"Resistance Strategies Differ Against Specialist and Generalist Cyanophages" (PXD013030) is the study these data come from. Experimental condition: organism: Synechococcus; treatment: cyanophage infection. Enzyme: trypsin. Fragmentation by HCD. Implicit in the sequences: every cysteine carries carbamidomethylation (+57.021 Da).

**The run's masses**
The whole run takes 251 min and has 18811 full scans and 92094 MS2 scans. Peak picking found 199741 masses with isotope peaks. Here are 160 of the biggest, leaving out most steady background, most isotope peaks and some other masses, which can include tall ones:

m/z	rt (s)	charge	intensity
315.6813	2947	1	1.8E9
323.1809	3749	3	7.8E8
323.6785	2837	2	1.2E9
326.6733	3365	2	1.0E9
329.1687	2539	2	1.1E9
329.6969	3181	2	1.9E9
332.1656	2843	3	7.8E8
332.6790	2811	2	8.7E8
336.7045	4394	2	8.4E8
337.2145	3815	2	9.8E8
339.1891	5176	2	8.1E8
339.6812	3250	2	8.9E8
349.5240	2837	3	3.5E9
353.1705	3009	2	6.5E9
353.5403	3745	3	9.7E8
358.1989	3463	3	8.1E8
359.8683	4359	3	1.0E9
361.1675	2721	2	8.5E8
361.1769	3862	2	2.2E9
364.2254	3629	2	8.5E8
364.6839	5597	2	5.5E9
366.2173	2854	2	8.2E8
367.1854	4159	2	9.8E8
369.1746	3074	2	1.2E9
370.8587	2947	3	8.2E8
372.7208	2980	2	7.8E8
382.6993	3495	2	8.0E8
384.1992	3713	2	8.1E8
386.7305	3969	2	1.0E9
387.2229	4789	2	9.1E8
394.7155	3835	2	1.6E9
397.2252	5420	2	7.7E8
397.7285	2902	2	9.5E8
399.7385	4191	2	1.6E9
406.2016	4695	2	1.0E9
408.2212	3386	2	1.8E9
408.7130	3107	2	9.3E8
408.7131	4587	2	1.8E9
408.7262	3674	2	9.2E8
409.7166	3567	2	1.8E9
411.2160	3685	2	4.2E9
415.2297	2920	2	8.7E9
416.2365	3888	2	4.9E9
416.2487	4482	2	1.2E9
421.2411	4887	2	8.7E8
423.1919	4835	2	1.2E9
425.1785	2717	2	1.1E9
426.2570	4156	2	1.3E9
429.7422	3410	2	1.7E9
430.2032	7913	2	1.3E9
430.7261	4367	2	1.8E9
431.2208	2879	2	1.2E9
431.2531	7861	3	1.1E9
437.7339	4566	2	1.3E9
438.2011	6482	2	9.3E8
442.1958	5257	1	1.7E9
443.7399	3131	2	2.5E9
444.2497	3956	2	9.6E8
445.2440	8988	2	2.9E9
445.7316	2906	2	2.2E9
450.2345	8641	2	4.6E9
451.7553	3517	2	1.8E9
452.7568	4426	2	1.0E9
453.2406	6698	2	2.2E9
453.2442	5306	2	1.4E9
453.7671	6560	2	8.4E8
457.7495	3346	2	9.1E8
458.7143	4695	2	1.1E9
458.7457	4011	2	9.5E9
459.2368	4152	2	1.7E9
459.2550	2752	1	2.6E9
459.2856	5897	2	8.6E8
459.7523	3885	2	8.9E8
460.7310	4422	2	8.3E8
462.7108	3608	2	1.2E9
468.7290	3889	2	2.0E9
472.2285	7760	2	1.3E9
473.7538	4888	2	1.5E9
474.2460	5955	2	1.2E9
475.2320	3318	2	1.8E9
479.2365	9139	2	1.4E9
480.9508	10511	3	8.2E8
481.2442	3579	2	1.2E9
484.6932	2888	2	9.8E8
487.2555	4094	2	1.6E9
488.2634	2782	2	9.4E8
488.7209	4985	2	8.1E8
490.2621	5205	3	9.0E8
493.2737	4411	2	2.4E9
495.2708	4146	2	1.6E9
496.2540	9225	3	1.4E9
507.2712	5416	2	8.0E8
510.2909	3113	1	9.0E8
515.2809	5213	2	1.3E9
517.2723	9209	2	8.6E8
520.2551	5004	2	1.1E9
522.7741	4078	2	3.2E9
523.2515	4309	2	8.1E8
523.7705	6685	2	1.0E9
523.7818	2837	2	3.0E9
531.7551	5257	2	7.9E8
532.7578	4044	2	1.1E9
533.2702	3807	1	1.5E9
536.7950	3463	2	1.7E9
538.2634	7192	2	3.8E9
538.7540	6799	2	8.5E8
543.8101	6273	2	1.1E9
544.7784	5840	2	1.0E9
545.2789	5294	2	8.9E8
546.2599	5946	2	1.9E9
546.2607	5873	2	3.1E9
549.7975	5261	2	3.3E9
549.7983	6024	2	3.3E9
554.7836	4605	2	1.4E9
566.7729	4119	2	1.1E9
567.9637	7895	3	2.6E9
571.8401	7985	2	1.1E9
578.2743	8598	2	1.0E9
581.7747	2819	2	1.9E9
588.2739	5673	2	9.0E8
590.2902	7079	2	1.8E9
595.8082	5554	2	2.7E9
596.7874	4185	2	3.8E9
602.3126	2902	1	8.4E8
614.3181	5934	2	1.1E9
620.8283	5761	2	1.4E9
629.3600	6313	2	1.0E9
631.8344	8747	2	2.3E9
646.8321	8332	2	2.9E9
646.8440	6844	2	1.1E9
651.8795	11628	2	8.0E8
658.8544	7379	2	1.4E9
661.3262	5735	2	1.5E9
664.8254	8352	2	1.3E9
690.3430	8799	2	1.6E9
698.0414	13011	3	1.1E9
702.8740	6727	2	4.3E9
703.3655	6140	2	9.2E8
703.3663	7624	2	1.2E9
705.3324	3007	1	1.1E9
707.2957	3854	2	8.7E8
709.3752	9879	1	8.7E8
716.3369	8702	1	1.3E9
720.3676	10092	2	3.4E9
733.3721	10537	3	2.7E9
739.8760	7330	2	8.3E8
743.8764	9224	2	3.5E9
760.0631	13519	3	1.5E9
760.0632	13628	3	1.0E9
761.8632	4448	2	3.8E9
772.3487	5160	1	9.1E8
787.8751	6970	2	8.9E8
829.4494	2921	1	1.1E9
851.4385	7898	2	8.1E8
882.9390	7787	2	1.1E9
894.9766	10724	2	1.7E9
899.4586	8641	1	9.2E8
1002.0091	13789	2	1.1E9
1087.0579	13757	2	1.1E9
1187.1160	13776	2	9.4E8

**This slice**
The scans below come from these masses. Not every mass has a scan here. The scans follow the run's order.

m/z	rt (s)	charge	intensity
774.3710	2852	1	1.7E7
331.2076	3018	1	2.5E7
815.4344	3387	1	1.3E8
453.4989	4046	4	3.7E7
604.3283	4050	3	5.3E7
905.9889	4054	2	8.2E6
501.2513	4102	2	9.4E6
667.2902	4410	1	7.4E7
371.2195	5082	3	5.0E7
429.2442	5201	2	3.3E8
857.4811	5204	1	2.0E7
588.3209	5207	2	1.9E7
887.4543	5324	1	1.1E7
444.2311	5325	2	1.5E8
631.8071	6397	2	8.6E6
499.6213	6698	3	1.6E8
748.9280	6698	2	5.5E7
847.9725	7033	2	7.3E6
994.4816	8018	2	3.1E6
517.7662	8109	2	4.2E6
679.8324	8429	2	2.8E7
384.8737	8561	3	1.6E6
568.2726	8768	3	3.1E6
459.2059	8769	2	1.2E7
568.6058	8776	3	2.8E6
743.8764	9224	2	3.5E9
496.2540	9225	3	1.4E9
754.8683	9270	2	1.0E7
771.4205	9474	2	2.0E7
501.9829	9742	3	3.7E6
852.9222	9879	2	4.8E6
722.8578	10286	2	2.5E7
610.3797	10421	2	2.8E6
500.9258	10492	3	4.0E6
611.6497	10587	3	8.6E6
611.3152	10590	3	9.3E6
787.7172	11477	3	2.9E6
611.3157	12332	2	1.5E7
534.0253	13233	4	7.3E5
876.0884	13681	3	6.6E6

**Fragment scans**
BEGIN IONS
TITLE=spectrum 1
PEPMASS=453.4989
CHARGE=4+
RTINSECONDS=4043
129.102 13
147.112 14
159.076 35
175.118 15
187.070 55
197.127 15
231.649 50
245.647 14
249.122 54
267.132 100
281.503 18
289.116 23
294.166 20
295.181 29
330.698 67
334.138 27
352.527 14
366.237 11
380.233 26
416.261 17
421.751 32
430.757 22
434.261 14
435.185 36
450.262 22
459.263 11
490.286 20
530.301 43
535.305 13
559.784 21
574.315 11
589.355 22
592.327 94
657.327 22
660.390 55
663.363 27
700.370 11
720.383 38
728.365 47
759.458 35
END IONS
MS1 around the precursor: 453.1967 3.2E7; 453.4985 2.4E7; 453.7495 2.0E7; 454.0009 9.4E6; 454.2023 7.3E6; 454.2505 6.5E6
Interpretation: RHPVVAVTGSSGAGTSTVK (99%)
Ion assignments:
  129.102 y1-H2O
  147.112 y1
  159.076 internal TG
  197.127 internal PV
  245.647 b4++
  294.166 b2
  295.181 b5++
  330.698 b6++
  380.233 b7++
  421.751 b8-H2O++
  430.757 b8++
  434.261 y4
  450.262 b9-H2O++
  459.263 b9++
  490.286 b4
  535.305 y5
  574.315 y6-H2O
  589.355 b5
  592.327 y6
  660.390 b6
  663.363 y7
  720.383 y8
  759.458 b7

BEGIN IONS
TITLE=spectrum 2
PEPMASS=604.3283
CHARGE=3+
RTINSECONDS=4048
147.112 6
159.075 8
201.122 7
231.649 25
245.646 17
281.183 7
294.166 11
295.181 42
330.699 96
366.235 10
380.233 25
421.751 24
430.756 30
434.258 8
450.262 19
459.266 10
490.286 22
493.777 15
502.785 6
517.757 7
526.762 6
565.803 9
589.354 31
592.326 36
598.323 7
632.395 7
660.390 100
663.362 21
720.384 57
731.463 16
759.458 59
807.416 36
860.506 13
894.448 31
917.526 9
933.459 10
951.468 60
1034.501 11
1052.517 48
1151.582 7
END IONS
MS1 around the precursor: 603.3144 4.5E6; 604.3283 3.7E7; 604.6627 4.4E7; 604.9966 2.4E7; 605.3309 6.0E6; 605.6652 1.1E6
The same neutral mass as scan 1, in a different charge state and at about the same time. Recurring here: that scan's b7++, b8++, b9++, y1, y4, y6, y7 and y8.
Interpretation: RHPVVAVTGSSGAGTSTVK (99%)
Ion assignments:
  147.112 y1
  159.075 internal TG
  201.122 internal VT
  245.646 b4++
  294.166 b2
  295.181 b5++
  330.699 b6++
  380.233 b7++
  421.751 b8-H2O++
  430.756 b8++
  434.258 y4
  450.262 b9-H2O++
  459.266 b9++
  490.286 b4
  493.777 b10-H2O++
  502.785 b10++
  517.757 y12-H2O++
  526.762 y12++
  565.803 b12-H2O++
  589.354 b5
  592.326 y6
  598.323 precursor-H2O+++
  632.395 a6
  660.390 b6
  663.362 y7
  720.384 y8
  731.463 a7
  759.458 b7
  807.416 y9
  860.506 b8
  894.448 y10
  917.526 b9
  933.459 y11-H2O
  951.468 y11
  1034.501 y12-H2O
  1052.517 y12
  1151.582 y13

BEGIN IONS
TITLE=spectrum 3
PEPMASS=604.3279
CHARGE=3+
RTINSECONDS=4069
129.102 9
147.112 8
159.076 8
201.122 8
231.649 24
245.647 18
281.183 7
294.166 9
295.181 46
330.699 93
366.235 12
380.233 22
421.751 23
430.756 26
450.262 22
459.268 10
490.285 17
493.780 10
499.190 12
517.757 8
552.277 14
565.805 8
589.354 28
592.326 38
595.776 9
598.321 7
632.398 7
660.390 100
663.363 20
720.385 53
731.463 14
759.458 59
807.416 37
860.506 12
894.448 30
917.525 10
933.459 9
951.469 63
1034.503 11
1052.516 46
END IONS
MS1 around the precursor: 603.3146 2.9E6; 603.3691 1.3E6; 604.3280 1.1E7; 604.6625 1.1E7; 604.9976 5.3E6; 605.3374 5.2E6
The same precursor as scan 2 and at about the same time. Recurring here: scan 2's y1, y6, y7, y8, y9, y10, y11 and y12.
Interpretation: RHPVVAVTGSSGAGTSTVK (99%)
Ion assignments:
  129.102 y1-H2O
  147.112 y1
  159.076 internal TG
  201.122 internal VT
  245.647 b4++
  294.166 b2
  295.181 b5++
  330.699 b6++
  380.233 b7++
  421.751 b8-H2O++
  430.756 b8++
  450.262 b9-H2O++
  459.268 b9++
  490.285 b4
  493.780 b10-H2O++
  517.757 y12-H2O++
  565.805 b12-H2O++
  589.354 b5
  592.326 y6
  598.321 precursor-H2O+++
  632.398 a6
  660.390 b6
  663.363 y7
  720.385 y8
  731.463 a7
  759.458 b7
  807.416 y9
  860.506 b8
  894.448 y10
  917.525 b9
  933.459 y11-H2O
  951.469 y11
  1034.503 y12-H2O
  1052.516 y12

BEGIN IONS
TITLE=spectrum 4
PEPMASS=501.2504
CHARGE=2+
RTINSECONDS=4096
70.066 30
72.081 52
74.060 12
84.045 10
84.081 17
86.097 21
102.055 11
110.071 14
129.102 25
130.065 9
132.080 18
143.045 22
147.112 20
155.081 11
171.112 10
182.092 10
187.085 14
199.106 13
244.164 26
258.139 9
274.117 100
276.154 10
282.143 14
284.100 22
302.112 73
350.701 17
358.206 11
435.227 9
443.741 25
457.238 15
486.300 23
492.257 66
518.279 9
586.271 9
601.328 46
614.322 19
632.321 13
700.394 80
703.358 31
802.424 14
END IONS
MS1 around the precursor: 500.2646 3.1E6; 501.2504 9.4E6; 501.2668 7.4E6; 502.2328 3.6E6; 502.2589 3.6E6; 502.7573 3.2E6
Interpretation: DWVDKNPK (90%)
Ion assignments:
  70.066 immonium P
  72.081 immonium V
  84.081 immonium K-NH3
  129.102 y1-H2O
  147.112 y1
  244.164 y2
  274.117 a2
  284.100 b2-H2O
  302.112 b2
  350.701 y6++
  358.206 y3
  435.227 y7-NH3++
  443.741 y7++
  457.238 internal VDKN
  486.300 y4
  601.328 y5
  700.394 y6

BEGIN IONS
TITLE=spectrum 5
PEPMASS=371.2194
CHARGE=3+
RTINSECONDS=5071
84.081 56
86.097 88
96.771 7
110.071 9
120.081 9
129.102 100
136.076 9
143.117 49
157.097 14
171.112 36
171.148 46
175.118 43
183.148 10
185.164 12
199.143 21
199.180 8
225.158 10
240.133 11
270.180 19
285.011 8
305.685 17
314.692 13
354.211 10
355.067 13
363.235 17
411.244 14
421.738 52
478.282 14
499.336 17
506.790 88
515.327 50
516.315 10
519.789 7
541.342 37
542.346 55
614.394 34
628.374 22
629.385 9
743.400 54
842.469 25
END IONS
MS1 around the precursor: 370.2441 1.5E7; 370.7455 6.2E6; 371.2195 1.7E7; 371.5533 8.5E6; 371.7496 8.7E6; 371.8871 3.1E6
Interpretation: no peptide assigned

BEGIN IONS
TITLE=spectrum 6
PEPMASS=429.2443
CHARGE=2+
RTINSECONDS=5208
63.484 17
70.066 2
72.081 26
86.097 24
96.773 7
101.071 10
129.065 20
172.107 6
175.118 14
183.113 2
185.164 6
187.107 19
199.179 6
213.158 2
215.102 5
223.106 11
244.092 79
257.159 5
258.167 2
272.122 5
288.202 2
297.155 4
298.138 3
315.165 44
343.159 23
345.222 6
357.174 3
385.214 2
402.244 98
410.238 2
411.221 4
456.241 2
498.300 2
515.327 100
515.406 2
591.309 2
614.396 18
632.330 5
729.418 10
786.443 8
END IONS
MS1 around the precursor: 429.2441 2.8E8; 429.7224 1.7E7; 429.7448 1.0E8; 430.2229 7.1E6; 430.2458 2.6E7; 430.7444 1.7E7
Interpretation: AGDVIGAVR (99%)
Ion assignments:
  72.081 immonium V
  86.097 immonium L/I
  101.071 a2
  129.065 b2
  175.118 y1
  185.164 internal VI-CO
  187.107 internal DV-CO
  213.158 internal VI
  215.102 internal DV
  244.092 b3
  257.159 y2-NH3
  258.167 y5++
  272.122 internal GDV
  315.165 a4
  343.159 b4
  345.222 y3
  385.214 y4-NH3
  402.244 y4
  456.241 b5
  498.300 y5-NH3
  515.327 y5
  614.396 y6
  729.418 y7
  786.443 y8

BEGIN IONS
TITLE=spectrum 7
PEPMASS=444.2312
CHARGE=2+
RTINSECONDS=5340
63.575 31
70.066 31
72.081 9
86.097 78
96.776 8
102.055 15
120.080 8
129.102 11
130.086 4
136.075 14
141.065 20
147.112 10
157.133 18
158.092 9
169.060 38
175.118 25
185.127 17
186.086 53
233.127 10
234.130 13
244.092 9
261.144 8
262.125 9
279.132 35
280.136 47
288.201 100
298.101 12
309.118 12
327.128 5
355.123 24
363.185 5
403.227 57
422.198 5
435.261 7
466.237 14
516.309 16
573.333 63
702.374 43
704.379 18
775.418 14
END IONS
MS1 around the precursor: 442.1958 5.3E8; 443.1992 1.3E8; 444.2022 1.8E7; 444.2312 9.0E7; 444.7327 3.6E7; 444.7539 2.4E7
Interpretation: ANEGIDLR (99%)
Ion assignments:
  86.097 immonium L/I
  102.055 immonium E
  158.092 a2
  169.060 b2-NH3
  175.118 y1
  186.086 b2
  244.092 internal NE
  288.201 y2
  298.101 b3-NH3
  355.123 b4-NH3
  403.227 y3
  516.309 y4
  573.333 y5
  702.374 y6

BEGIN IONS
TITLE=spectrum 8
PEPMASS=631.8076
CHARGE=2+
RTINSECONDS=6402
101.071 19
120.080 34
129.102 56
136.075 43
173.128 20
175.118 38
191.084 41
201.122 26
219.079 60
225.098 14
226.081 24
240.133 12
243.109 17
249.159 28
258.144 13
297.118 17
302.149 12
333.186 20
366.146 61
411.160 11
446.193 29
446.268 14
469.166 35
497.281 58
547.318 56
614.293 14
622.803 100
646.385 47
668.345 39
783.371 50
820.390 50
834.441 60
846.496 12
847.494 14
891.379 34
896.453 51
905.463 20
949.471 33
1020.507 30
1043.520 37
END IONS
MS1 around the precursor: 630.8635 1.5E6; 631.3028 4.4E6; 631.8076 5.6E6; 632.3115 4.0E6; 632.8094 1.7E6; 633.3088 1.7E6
Interpretation: QNADGMVTISAR (99%)
Ion assignments:
  101.071 a1
  175.118 y1
  225.098 b2-H2O
  226.081 b2-NH3
  243.109 b2
  297.118 b3-NH3
  333.186 y3
  411.160 b4-H2O
  446.268 y4
  469.166 b5-NH3
  547.318 y5
  622.803 precursor-H2O++
  646.385 y6
  834.441 y8
  949.471 y9
  1020.507 y10

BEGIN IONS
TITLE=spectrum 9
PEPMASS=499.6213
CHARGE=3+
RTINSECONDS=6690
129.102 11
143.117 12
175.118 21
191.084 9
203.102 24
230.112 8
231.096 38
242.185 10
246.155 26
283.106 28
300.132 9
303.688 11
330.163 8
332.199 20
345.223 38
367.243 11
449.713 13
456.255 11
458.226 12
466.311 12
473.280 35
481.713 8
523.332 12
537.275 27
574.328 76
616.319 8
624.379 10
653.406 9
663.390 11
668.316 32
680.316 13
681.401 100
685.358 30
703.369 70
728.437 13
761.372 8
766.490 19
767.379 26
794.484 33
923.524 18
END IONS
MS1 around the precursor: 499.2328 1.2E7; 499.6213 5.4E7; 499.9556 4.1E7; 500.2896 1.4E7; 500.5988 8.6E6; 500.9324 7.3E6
Interpretation: RPLVGTGLETQVAR (99%)
Ion assignments:
  175.118 y1
  203.102 internal ET-CO
  230.112 internal TQ
  231.096 internal ET
  246.155 y2
  303.688 b6-H2O++
  332.199 b7-H2O++
  345.223 y3
  367.243 b3
  456.255 y4-NH3
  466.311 b4
  473.280 y4
  523.332 b5
  574.328 y5
  624.379 b6
  653.406 a7
  663.390 b7-H2O
  681.401 b7
  685.358 y6-H2O
  703.369 y6
  766.490 a8
  794.484 b8
  923.524 b9

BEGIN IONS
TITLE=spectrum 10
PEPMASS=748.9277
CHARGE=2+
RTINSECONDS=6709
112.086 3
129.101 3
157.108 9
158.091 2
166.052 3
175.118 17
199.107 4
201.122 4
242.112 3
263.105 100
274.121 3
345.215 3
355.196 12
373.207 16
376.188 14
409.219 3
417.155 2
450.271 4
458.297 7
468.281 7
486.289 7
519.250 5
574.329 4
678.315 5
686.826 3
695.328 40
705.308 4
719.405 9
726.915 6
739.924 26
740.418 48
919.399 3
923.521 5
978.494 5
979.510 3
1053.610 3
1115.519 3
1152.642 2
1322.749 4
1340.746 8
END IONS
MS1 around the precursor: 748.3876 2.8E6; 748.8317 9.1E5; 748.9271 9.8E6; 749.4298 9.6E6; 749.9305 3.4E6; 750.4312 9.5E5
The same neutral mass as scan 9, in a different charge state and at about the same time. Recurring here: scan 9's b9, y1 and y5.
Interpretation: RPLVGTGLETQVAR (70%)
Ion assignments:
  112.086 immonium R-NH3
  157.108 y1-H2O
  158.091 y1-NH3
  175.118 y1
  468.281 internal PLVGT
  574.329 y5
  739.924 precursor-H2O++
  740.418 precursor-NH3++
  923.521 b9
  1152.642 b11
  1322.749 b13
  1340.746 y13

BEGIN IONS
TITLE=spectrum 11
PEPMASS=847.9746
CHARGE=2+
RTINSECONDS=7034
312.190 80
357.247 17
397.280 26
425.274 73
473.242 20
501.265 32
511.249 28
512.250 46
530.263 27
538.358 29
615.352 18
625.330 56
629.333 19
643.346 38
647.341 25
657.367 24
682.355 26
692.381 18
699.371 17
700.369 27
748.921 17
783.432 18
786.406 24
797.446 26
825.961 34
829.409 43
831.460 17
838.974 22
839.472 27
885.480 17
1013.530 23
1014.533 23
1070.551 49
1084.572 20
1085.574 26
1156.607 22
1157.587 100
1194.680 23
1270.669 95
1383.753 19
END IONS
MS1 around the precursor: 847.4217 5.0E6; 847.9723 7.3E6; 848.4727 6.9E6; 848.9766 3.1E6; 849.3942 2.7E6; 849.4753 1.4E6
Interpretation: TPLIISGQVERPQEK (99%)
Ion assignments:
  312.190 b3
  397.280 a4
  425.274 b4
  501.265 y4
  538.358 b5
  657.367 y5
  692.381 y12++
  748.921 y13++
  786.406 y6
  797.446 y14++
  838.974 precursor-H2O++
  839.472 precursor-H2O++ iso1
  885.480 y7
  1013.530 y8
  1014.533 y8 iso1
  1070.551 y9
  1157.587 y10
  1194.680 b11
  1270.669 y11
  1383.753 y12

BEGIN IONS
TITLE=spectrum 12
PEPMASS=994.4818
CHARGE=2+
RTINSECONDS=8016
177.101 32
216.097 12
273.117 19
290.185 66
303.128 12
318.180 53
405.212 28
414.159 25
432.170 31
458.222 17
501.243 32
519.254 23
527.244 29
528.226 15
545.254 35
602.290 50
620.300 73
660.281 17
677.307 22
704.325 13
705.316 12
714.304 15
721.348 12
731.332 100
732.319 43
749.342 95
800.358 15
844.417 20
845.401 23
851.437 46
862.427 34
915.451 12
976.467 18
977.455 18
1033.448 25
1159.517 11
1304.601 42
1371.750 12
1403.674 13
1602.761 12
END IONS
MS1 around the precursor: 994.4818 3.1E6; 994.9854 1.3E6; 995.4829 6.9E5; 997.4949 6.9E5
Interpretation: SNAIAQVGTISAGNDEEVGR (80%)
Ion assignments:
  273.117 b3
  1033.448 y10
  1304.601 y13
  1403.674 y14
  1602.761 y16

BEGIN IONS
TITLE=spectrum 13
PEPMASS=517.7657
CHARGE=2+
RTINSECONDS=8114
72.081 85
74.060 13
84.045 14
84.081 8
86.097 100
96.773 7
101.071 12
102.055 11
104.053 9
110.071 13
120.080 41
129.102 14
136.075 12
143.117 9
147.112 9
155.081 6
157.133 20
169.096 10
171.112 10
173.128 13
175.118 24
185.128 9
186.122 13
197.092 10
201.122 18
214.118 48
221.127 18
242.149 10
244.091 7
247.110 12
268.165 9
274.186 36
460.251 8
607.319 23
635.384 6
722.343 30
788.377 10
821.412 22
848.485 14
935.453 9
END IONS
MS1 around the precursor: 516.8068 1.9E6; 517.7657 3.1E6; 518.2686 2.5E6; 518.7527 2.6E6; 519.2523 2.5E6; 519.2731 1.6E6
Interpretation: VNVDFADVR (99%)
Ion assignments:
  72.081 immonium V
  120.080 immonium F
  175.118 y1
  186.122 a2
  197.092 b2-NH3
  214.118 b2
  274.186 y2
  460.251 y4
  607.319 y5
  722.343 y6
  821.412 y7
  935.453 y8

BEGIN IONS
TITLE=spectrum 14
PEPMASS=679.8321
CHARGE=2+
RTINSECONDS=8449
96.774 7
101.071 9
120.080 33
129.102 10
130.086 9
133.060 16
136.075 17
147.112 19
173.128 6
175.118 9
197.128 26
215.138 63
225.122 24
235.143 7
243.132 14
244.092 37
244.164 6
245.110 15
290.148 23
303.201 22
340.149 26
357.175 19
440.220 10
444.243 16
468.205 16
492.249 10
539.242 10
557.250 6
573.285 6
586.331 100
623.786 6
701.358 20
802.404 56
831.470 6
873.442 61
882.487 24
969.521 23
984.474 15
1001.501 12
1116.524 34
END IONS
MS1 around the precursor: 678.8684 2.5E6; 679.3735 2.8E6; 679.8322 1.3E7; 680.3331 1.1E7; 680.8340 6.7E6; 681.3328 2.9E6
Interpretation: ELDQATDPWGVK (99%)
Ion assignments:
  101.071 immonium Q
  129.102 y1-H2O
  130.086 y1-NH3
  147.112 y1
  215.138 a2
  225.122 b2-H2O
  243.132 b2
  244.092 internal DQ
  303.201 y3
  340.149 b3-H2O
  357.175 internal LDQ
  468.205 b4-H2O
  492.249 y9-H2O++
  539.242 b5-H2O
  557.250 b5
  586.331 y5
  701.358 y6
  802.404 y7
  873.442 y8
  984.474 y9-NH3
  1001.501 y9
  1116.524 y10

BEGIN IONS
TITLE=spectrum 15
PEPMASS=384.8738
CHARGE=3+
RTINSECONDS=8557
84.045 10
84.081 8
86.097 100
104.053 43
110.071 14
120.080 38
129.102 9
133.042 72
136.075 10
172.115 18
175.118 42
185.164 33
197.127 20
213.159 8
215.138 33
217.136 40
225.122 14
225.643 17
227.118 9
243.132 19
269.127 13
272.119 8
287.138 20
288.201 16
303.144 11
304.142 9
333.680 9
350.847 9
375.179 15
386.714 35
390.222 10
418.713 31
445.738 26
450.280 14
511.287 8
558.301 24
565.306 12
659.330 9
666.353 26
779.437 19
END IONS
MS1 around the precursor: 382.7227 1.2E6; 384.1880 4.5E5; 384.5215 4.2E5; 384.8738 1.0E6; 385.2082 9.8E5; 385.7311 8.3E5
Interpretation: unassigned

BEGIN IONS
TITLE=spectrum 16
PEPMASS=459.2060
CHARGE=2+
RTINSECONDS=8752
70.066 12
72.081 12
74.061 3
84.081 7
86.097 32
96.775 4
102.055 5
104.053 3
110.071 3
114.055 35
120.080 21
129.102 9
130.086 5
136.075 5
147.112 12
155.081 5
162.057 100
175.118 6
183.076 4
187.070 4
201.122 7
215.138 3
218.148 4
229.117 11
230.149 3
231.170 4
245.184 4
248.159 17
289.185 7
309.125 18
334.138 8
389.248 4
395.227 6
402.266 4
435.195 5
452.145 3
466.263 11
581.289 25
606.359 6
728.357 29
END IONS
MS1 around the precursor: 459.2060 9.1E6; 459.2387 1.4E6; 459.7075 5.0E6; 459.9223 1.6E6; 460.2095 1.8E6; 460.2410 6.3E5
Interpretation: (+42.01)-M(+15.99)FDAFTK (99%)
Ion assignments:
  74.061 immonium T
  84.081 immonium K-NH3
  104.053 immonium M
  120.080 immonium F
  129.102 y1-H2O
  130.086 y1-NH3
  147.112 y1
  162.057 a1
  187.070 internal DA
  230.149 y2-H2O
  248.159 y2
  309.125 a2
  334.138 internal FDA
  395.227 y3
  452.145 b3
  466.263 y4
  581.289 y5
  728.357 y6

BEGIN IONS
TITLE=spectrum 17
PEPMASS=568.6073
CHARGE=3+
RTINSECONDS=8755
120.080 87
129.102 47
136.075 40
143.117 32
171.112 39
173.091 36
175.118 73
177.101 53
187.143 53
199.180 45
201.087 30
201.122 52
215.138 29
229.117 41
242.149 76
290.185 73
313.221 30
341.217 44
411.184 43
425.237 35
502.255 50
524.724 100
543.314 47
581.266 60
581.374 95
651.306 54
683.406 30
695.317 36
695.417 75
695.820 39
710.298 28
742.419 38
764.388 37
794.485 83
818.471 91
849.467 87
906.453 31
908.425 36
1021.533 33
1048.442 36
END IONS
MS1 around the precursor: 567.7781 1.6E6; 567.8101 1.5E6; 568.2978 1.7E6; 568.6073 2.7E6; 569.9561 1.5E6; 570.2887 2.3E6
Interpretation: EAIDLIGSGHFSEGDR isolated at M+1 (90%)
Ion assignments:
  120.080 immonium F
  173.091 a2
  175.118 y1
  201.087 b2
  411.184 b4-H2O
  524.724 y10++
  581.266 y11++
  695.317 y13++
  695.820 y13++ iso1
  1048.442 y10

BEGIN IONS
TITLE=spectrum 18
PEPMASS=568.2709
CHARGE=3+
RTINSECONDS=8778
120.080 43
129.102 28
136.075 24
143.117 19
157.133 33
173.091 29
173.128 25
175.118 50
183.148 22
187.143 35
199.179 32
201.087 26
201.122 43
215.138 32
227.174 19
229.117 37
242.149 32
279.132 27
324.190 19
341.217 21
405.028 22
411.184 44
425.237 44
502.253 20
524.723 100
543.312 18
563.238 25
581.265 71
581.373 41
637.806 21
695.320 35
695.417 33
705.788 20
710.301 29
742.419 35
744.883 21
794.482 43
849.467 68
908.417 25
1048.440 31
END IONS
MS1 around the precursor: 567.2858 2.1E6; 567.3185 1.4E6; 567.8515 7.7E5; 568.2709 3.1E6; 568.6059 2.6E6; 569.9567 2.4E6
Interpretation: EAIDLIGSGHFSEGDR (99%)
Ion assignments:
  120.080 immonium F
  173.091 a2
  175.118 y1
  201.087 b2
  411.184 b4-H2O
  524.723 y10++
  563.238 y5
  581.265 y11++
  637.806 y12++
  695.320 y13++
  710.301 y6
  1048.440 y10

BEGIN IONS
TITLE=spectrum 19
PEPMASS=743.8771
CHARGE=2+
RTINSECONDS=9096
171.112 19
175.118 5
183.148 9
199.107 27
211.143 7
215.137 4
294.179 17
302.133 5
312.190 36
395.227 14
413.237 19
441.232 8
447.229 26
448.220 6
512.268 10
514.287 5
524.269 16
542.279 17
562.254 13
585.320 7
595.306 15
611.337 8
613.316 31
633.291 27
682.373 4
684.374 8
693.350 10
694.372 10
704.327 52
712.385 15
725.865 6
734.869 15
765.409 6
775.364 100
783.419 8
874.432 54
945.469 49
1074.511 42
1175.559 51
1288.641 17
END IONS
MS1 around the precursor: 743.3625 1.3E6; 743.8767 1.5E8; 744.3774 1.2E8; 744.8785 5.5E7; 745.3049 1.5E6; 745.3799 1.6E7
Interpretation: TPLTEAVAAADSQGR (99%)
Ion assignments:
  171.112 a2
  175.118 y1
  183.148 internal PL-CO
  199.107 b2
  211.143 internal PL
  215.137 internal LT
  294.179 b3-H2O
  302.133 internal TEA
  312.190 b3
  395.227 b4-H2O
  413.237 b4
  441.232 internal PLTE
  447.229 y4
  512.268 internal PLTEA
  514.287 a5
  524.269 b5-H2O
  542.279 b5
  562.254 y5
  585.320 a6
  595.306 b6-H2O
  611.337 internal PLTEAV
  613.316 b6
  633.291 y6
  693.350 y14++
  694.372 b7-H2O
  704.327 y7
  712.385 b7
  734.869 precursor-H2O++
  765.409 b8-H2O
  775.364 y8
  783.419 b8
  874.432 y9
  945.469 y10
  1074.511 y11
  1175.559 y12
  1288.641 y13

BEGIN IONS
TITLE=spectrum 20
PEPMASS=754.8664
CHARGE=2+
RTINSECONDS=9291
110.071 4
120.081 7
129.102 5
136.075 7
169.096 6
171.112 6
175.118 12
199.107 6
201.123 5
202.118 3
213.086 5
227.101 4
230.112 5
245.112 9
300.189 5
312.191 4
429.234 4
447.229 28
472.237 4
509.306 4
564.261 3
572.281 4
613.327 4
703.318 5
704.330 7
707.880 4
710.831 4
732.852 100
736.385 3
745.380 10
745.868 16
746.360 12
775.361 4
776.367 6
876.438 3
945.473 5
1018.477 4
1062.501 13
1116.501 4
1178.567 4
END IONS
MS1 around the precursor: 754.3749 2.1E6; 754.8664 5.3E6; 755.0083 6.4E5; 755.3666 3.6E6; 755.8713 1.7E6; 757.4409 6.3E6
Against scan 19, the neutral mass is about 21.98 Da heavier. Shared peaks include that scan's b2, b3, y1, y4, y7, y8 and y10. Moved by the same mass: that scan's b5 to 564.261.
Interpretation: TPLTEAVAAADSQGR + a sodium ion in place of a proton (+21.982 Da) (site open) (90%)
Ion assignments:
  171.112 a2
  175.118 y1
  199.107 b2
  312.191 b3
  447.229 y4
  564.261 b5
  704.330 y7
  775.361 y8
  876.438 b9
  945.473 y10
  1062.501 b11

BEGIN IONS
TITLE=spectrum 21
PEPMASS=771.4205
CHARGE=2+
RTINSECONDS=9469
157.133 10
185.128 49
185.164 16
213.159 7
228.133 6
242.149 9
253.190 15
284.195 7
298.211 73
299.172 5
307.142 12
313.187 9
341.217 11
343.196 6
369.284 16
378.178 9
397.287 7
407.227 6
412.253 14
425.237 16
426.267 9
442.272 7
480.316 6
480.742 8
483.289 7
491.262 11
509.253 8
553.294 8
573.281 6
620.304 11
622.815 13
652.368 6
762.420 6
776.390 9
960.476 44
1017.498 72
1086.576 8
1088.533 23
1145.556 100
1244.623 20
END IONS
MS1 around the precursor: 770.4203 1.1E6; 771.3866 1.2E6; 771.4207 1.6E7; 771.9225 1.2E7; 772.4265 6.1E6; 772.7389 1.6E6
Interpretation: IAIVGAGPSGVELACK (99%)
Ion assignments:
  157.133 a2
  185.128 b2
  185.164 internal IV-CO
  213.159 internal IV
  228.133 internal VGA
  284.195 internal AIV
  298.211 b3
  307.142 y2
  341.217 internal AIVG
  378.178 y3
  480.742 y9++
  491.262 y4
  509.253 y10++
  573.281 y12++
  620.304 y5
  622.815 y13++
  776.390 y7
  960.476 y9
  1017.498 y10
  1088.533 y11
  1145.556 y12
  1244.623 y13

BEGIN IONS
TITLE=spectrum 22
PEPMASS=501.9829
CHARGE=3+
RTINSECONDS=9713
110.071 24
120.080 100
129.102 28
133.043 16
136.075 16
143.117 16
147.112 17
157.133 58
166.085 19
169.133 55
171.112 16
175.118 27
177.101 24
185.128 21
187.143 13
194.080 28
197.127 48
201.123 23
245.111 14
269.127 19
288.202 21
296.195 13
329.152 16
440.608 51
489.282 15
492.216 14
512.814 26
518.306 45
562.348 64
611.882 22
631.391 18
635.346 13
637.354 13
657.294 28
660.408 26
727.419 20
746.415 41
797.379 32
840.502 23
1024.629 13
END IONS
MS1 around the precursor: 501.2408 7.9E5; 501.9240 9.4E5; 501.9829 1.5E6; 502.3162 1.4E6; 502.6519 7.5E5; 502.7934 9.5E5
Interpretation: ALPVVAIIGRPNVGK (99%)
Ion assignments:
  129.102 y1-H2O
  147.112 y1
  157.133 a2
  185.128 b2
  296.195 internal PVV
  440.608 y13+++
  512.814 y10++
  562.348 y11++
  611.882 y12++
  660.408 y13++
  727.419 y7
  840.502 y8
  1024.629 y10

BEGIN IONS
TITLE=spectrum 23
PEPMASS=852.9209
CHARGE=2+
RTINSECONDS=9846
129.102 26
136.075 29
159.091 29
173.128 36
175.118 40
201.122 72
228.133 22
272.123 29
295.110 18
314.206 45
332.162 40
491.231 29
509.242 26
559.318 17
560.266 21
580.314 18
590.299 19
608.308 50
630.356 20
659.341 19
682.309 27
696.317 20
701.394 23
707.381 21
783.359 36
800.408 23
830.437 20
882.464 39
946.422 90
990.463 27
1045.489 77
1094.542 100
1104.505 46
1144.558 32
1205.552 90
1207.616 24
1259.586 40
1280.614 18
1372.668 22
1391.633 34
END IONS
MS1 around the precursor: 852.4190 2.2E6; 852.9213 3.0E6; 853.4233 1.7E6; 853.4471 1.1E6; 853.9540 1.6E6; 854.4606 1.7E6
Interpretation: TVLWTNCEAAAEIAR (99%)
Ion assignments:
  159.091 immonium W
  173.128 a2
  175.118 y1
  201.122 b2
  272.123 internal EAA
  314.206 b3
  559.318 y5
  630.356 y6
  696.317 y12++
  701.394 y7
  830.437 y8
  990.463 y9
  1104.505 y10
  1205.552 y11
  1391.633 y12

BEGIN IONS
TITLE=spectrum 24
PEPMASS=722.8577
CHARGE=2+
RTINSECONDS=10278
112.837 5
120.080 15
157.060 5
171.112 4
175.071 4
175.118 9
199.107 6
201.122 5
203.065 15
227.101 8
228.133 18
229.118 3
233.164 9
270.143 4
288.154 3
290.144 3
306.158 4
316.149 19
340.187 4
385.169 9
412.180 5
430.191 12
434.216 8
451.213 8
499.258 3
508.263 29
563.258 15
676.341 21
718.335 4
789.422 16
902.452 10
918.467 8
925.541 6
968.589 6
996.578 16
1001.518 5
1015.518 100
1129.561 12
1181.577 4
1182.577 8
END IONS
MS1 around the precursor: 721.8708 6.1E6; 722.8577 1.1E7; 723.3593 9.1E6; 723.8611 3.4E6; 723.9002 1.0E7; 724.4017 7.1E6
Interpretation: SDLNPELLEQMR (99%)
Ion assignments:
  175.071 a2
  175.118 y1
  199.107 internal PE-CO
  201.122 internal DL-CO
  203.065 b2
  227.101 internal PE
  228.133 internal LN
  229.118 internal DL
  288.154 a3
  306.158 y2
  316.149 b3
  340.187 internal PEL
  412.180 b4-H2O
  430.191 b4
  434.216 y3
  499.258 y8-H2O++
  508.263 y8++
  563.258 y4
  676.341 y5
  789.422 y6
  918.467 y7
  1015.518 y8
  1129.561 y9

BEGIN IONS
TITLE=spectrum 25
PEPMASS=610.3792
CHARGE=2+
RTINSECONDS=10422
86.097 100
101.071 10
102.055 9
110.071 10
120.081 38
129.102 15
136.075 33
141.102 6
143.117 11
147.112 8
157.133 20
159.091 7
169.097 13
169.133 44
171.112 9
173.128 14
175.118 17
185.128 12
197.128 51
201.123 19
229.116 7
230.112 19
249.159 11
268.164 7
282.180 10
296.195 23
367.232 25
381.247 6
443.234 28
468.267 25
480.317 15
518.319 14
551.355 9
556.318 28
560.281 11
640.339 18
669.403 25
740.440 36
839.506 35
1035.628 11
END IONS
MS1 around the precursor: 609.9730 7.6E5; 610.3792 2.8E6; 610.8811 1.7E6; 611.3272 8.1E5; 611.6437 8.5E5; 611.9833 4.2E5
Relative to scan 22, this peptide measures about 284.18 Da lighter. Recurring here: scan 22's b2. Shifted by that mass, divided by the ion's charge: scan 22's y7 to 443.234 (y4 here), y8 to 556.318 (y5 here), y10 to 740.440 (y7 here), y13++ to 518.319 (y10++ here).
Interpretation: ALPVVAIIGRPN (99%)
Ion assignments:
  86.097 immonium L/I
  143.117 internal VA-CO
  157.133 a2
  169.133 internal PV-CO
  171.112 internal VA
  185.128 b2
  197.128 internal PV
  230.112 y2
  282.180 b3
  296.195 internal PVV
  367.232 internal PVVA
  381.247 b4
  443.234 y4
  480.317 b5
  518.319 y10++
  551.355 b6
  556.318 y5
  669.403 y6
  740.440 y7
  839.506 y8
  1035.628 y10

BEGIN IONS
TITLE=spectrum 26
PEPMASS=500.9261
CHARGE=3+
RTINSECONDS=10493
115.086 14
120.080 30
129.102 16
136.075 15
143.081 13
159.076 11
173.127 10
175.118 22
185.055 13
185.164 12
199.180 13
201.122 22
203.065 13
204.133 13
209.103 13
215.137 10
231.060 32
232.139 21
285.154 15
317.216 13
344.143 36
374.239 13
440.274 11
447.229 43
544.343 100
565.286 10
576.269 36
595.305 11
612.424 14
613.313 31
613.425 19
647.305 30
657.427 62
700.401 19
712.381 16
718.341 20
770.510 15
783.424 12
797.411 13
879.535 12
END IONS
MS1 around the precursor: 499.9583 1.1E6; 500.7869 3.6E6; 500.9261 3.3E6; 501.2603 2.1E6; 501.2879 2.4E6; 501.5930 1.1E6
Interpretation: not identified

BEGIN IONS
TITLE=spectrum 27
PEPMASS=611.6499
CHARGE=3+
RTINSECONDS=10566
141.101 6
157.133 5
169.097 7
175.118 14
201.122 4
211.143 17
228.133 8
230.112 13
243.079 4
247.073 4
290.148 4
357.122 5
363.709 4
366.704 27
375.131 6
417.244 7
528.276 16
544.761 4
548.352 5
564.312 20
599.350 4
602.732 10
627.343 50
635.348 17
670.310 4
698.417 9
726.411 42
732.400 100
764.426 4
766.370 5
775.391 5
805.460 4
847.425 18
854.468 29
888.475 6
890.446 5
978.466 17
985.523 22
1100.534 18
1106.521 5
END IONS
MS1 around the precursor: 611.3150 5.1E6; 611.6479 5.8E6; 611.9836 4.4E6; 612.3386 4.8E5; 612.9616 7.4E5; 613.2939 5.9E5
Interpretation: ERLQ(+0.98)VVQMDPAFLER isolated at M+1 (90%)
Ion assignments:
  141.101 internal PA-CO
  169.097 internal PA
  175.118 y1
  228.133 internal VQ
  247.073 internal MD
  363.709 b6++
  366.704 y6++
  375.131 internal QMD
  417.244 y3
  528.276 b4
  544.761 y9-H2O++
  564.312 y4
  599.350 a5
  627.343 b5
  635.348 y5
  698.417 a6
  726.411 b6
  732.400 y6
  847.425 y7
  854.468 b7
  978.466 y8
  1100.534 b9
  1106.521 y9

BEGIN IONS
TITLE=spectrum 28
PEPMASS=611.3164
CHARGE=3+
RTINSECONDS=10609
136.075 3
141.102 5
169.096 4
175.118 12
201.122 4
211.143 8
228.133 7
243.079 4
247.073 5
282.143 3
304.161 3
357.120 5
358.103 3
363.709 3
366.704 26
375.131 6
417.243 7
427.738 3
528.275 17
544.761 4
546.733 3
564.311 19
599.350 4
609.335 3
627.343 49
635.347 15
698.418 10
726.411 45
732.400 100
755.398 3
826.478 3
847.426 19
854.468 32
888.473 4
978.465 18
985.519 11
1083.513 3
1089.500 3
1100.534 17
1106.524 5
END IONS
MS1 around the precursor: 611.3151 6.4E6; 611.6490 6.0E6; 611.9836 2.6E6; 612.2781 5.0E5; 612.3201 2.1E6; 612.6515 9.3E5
Interpretation: ERLQ(+0.98)VVQMDPAFLER (95%)
Ion assignments:
  141.102 internal PA-CO
  169.096 internal PA
  175.118 y1
  228.133 internal VQ
  247.073 internal MD
  304.161 y2
  363.709 b6++
  366.704 y6++
  375.131 internal QMD
  417.243 y3
  427.738 b7++
  528.275 b4
  544.761 y9-H2O++
  564.311 y4
  599.350 a5
  609.335 b5-H2O
  627.343 b5
  635.347 y5
  698.418 a6
  726.411 b6
  732.400 y6
  826.478 a7
  847.426 y7
  854.468 b7
  978.465 y8
  1083.513 b9-NH3
  1089.500 y9-NH3
  1100.534 b9
  1106.524 y9

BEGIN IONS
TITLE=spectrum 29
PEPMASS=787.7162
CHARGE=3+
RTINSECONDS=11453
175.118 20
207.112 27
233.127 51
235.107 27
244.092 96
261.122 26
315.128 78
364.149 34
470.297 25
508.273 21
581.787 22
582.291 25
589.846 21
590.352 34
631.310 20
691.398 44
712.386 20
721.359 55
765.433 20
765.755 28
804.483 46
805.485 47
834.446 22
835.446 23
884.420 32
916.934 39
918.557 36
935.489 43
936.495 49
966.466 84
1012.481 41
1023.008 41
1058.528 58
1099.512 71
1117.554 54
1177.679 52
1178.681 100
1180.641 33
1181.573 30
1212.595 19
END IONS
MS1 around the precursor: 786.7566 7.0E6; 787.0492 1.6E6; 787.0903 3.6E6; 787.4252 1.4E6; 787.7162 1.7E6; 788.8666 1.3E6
Interpretation: YIDGNGYSLRIGGDDLGTRYR (25%) / DEAIVCNIGHFDN(+0.98)EIDVASLK isolated at M+1 (10%) / DEAIVCN(+0.98)IGHFDNEIDVASLK isolated at M+1 (10%)
Ion assignments for the first candidate:
  175.118 y1
  765.433 y6
  1012.481 b19++

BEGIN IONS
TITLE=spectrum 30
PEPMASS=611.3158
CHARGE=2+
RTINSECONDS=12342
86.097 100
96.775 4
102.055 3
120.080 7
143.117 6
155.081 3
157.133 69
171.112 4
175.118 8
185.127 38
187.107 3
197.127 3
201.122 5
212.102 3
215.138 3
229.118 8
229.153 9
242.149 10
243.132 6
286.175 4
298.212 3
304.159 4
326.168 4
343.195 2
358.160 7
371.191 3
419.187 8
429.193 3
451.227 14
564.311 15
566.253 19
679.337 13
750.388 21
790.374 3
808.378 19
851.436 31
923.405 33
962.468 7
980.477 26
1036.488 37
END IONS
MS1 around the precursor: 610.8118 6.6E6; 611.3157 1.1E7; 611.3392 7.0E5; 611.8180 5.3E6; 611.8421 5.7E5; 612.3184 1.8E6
Interpretation: AGIQ(+0.98)TWLFER (99%)
Ion assignments:
  86.097 immonium L/I
  102.055 immonium E
  120.080 immonium F
  143.117 internal GI-CO
  171.112 internal GI
  175.118 y1
  215.138 internal IQ(+0.98)-CO
  242.149 b3
  243.132 internal IQ(+0.98)
  304.159 y2
  343.195 a4
  371.191 b4
  451.227 y3
  564.311 y4
  750.388 y5
  851.436 y6
  962.468 y7-H2O
  980.477 y7

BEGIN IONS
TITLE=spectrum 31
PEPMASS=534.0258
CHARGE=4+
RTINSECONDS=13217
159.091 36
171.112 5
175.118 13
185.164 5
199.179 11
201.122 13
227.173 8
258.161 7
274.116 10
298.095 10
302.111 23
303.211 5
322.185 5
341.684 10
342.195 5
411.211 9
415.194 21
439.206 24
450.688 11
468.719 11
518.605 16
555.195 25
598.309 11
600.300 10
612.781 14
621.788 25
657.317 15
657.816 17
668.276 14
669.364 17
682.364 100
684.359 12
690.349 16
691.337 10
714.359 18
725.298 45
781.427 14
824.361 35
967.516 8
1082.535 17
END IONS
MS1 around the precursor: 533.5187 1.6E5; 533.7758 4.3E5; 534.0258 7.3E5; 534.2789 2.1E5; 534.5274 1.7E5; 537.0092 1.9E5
Interpretation: CHAEGIGVILDWVPGHFPK isolated at M+1 (50%) / CHAEGIGVIIDWVPGHFPK isolated at M+1 (50%)
These differ only by I and L, which have the same mass.
Ion assignments for the first candidate:
  159.091 immonium W
  171.112 internal GI
  199.179 internal IL-CO
  227.173 internal IL
  274.116 internal DW-CO
  298.095 b2
  302.111 internal DW
  341.684 y6++
  415.194 internal LDW
  439.206 internal PGHF
  555.195 b5
  598.309 y10++
  668.276 b6
  682.364 y6
  725.298 b7
  781.427 y7
  824.361 b8
  967.516 y8
  1082.535 y9

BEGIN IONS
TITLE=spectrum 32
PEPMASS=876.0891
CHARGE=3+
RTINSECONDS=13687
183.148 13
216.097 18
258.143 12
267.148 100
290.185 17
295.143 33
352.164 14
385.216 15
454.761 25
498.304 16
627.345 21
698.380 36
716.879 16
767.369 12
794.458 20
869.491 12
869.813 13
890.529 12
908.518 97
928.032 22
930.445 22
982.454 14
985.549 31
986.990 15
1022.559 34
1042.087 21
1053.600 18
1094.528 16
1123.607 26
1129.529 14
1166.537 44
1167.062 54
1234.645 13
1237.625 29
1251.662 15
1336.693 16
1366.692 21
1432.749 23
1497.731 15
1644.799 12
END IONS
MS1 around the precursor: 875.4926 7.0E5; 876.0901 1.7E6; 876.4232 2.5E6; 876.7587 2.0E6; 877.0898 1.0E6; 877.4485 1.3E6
Interpretation: FFGSSQLSQFMDQTNPLAELTHK (99%)
Ion assignments:
  216.097 internal SQ
  267.148 a2
  295.143 b2
  352.164 b3
  385.216 y3
  454.761 y8++
  498.304 y4
  627.345 y5
  698.380 y6
  767.369 b7
  908.518 y8
  930.445 y16++
  982.454 b9
  986.990 y17++
  1022.559 y9
  1094.528 y19++
  1123.607 y10
  1129.529 b10
  1234.645 y11-NH3
  1251.662 y11
  1366.692 y12
  1497.731 y13
  1644.799 y14

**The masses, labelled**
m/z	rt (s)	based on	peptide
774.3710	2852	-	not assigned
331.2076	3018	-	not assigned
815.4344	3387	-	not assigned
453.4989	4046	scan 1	RHPVVAVTGSSGAGTSTVK
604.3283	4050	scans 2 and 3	RHPVVAVTGSSGAGTSTVK
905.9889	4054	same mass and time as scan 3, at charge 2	RHPVVAVTGSSGAGTSTVK
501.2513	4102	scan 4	DWVDKNPK
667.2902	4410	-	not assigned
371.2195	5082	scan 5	not assigned
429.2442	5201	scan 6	AGDVIGAVR
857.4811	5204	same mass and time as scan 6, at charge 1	AGDVIGAVR
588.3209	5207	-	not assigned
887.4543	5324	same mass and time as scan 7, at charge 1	ANEGIDLR
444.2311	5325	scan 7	ANEGIDLR
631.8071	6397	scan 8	QNADGMVTISAR
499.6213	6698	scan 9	RPLVGTGLETQVAR
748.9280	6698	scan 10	RPLVGTGLETQVAR (uncertain)
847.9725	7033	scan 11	TPLIISGQVERPQEK
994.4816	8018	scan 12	SNAIAQVGTISAGNDEEVGR (uncertain)
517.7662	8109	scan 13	VNVDFADVR
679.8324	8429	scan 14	ELDQATDPWGVK
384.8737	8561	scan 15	not assigned
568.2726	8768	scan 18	EAIDLIGSGHFSEGDR
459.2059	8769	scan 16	(+42.01)-M(+15.99)FDAFTK
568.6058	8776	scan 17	EAIDLIGSGHFSEGDR isolated at M+1
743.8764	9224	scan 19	TPLTEAVAAADSQGR
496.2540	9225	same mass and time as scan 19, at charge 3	TPLTEAVAAADSQGR
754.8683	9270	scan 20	TPLTEAVAAADSQGR and a sodium ion in place of a proton (+21.982 Da), position not fixed by the fragments
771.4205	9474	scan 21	IAIVGAGPSGVELACK
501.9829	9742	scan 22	ALPVVAIIGRPNVGK
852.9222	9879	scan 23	TVLWTNCEAAAEIAR
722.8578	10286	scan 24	SDLNPELLEQMR
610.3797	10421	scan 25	ALPVVAIIGRPN
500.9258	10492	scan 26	not assigned
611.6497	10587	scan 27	ERLQ(+0.98)VVQMDPAFLER isolated at M+1
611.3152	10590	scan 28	ERLQ(+0.98)VVQMDPAFLER
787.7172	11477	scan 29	YIDGNGYSLRIGGDDLGTRYR (only a guess)
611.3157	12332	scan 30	AGIQ(+0.98)TWLFER
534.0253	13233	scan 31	CHAEGIGVILDWVPGHFPK isolated at M+1 (I or L uncertain)
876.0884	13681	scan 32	FFGSSQLSQFMDQTNPLAELTHK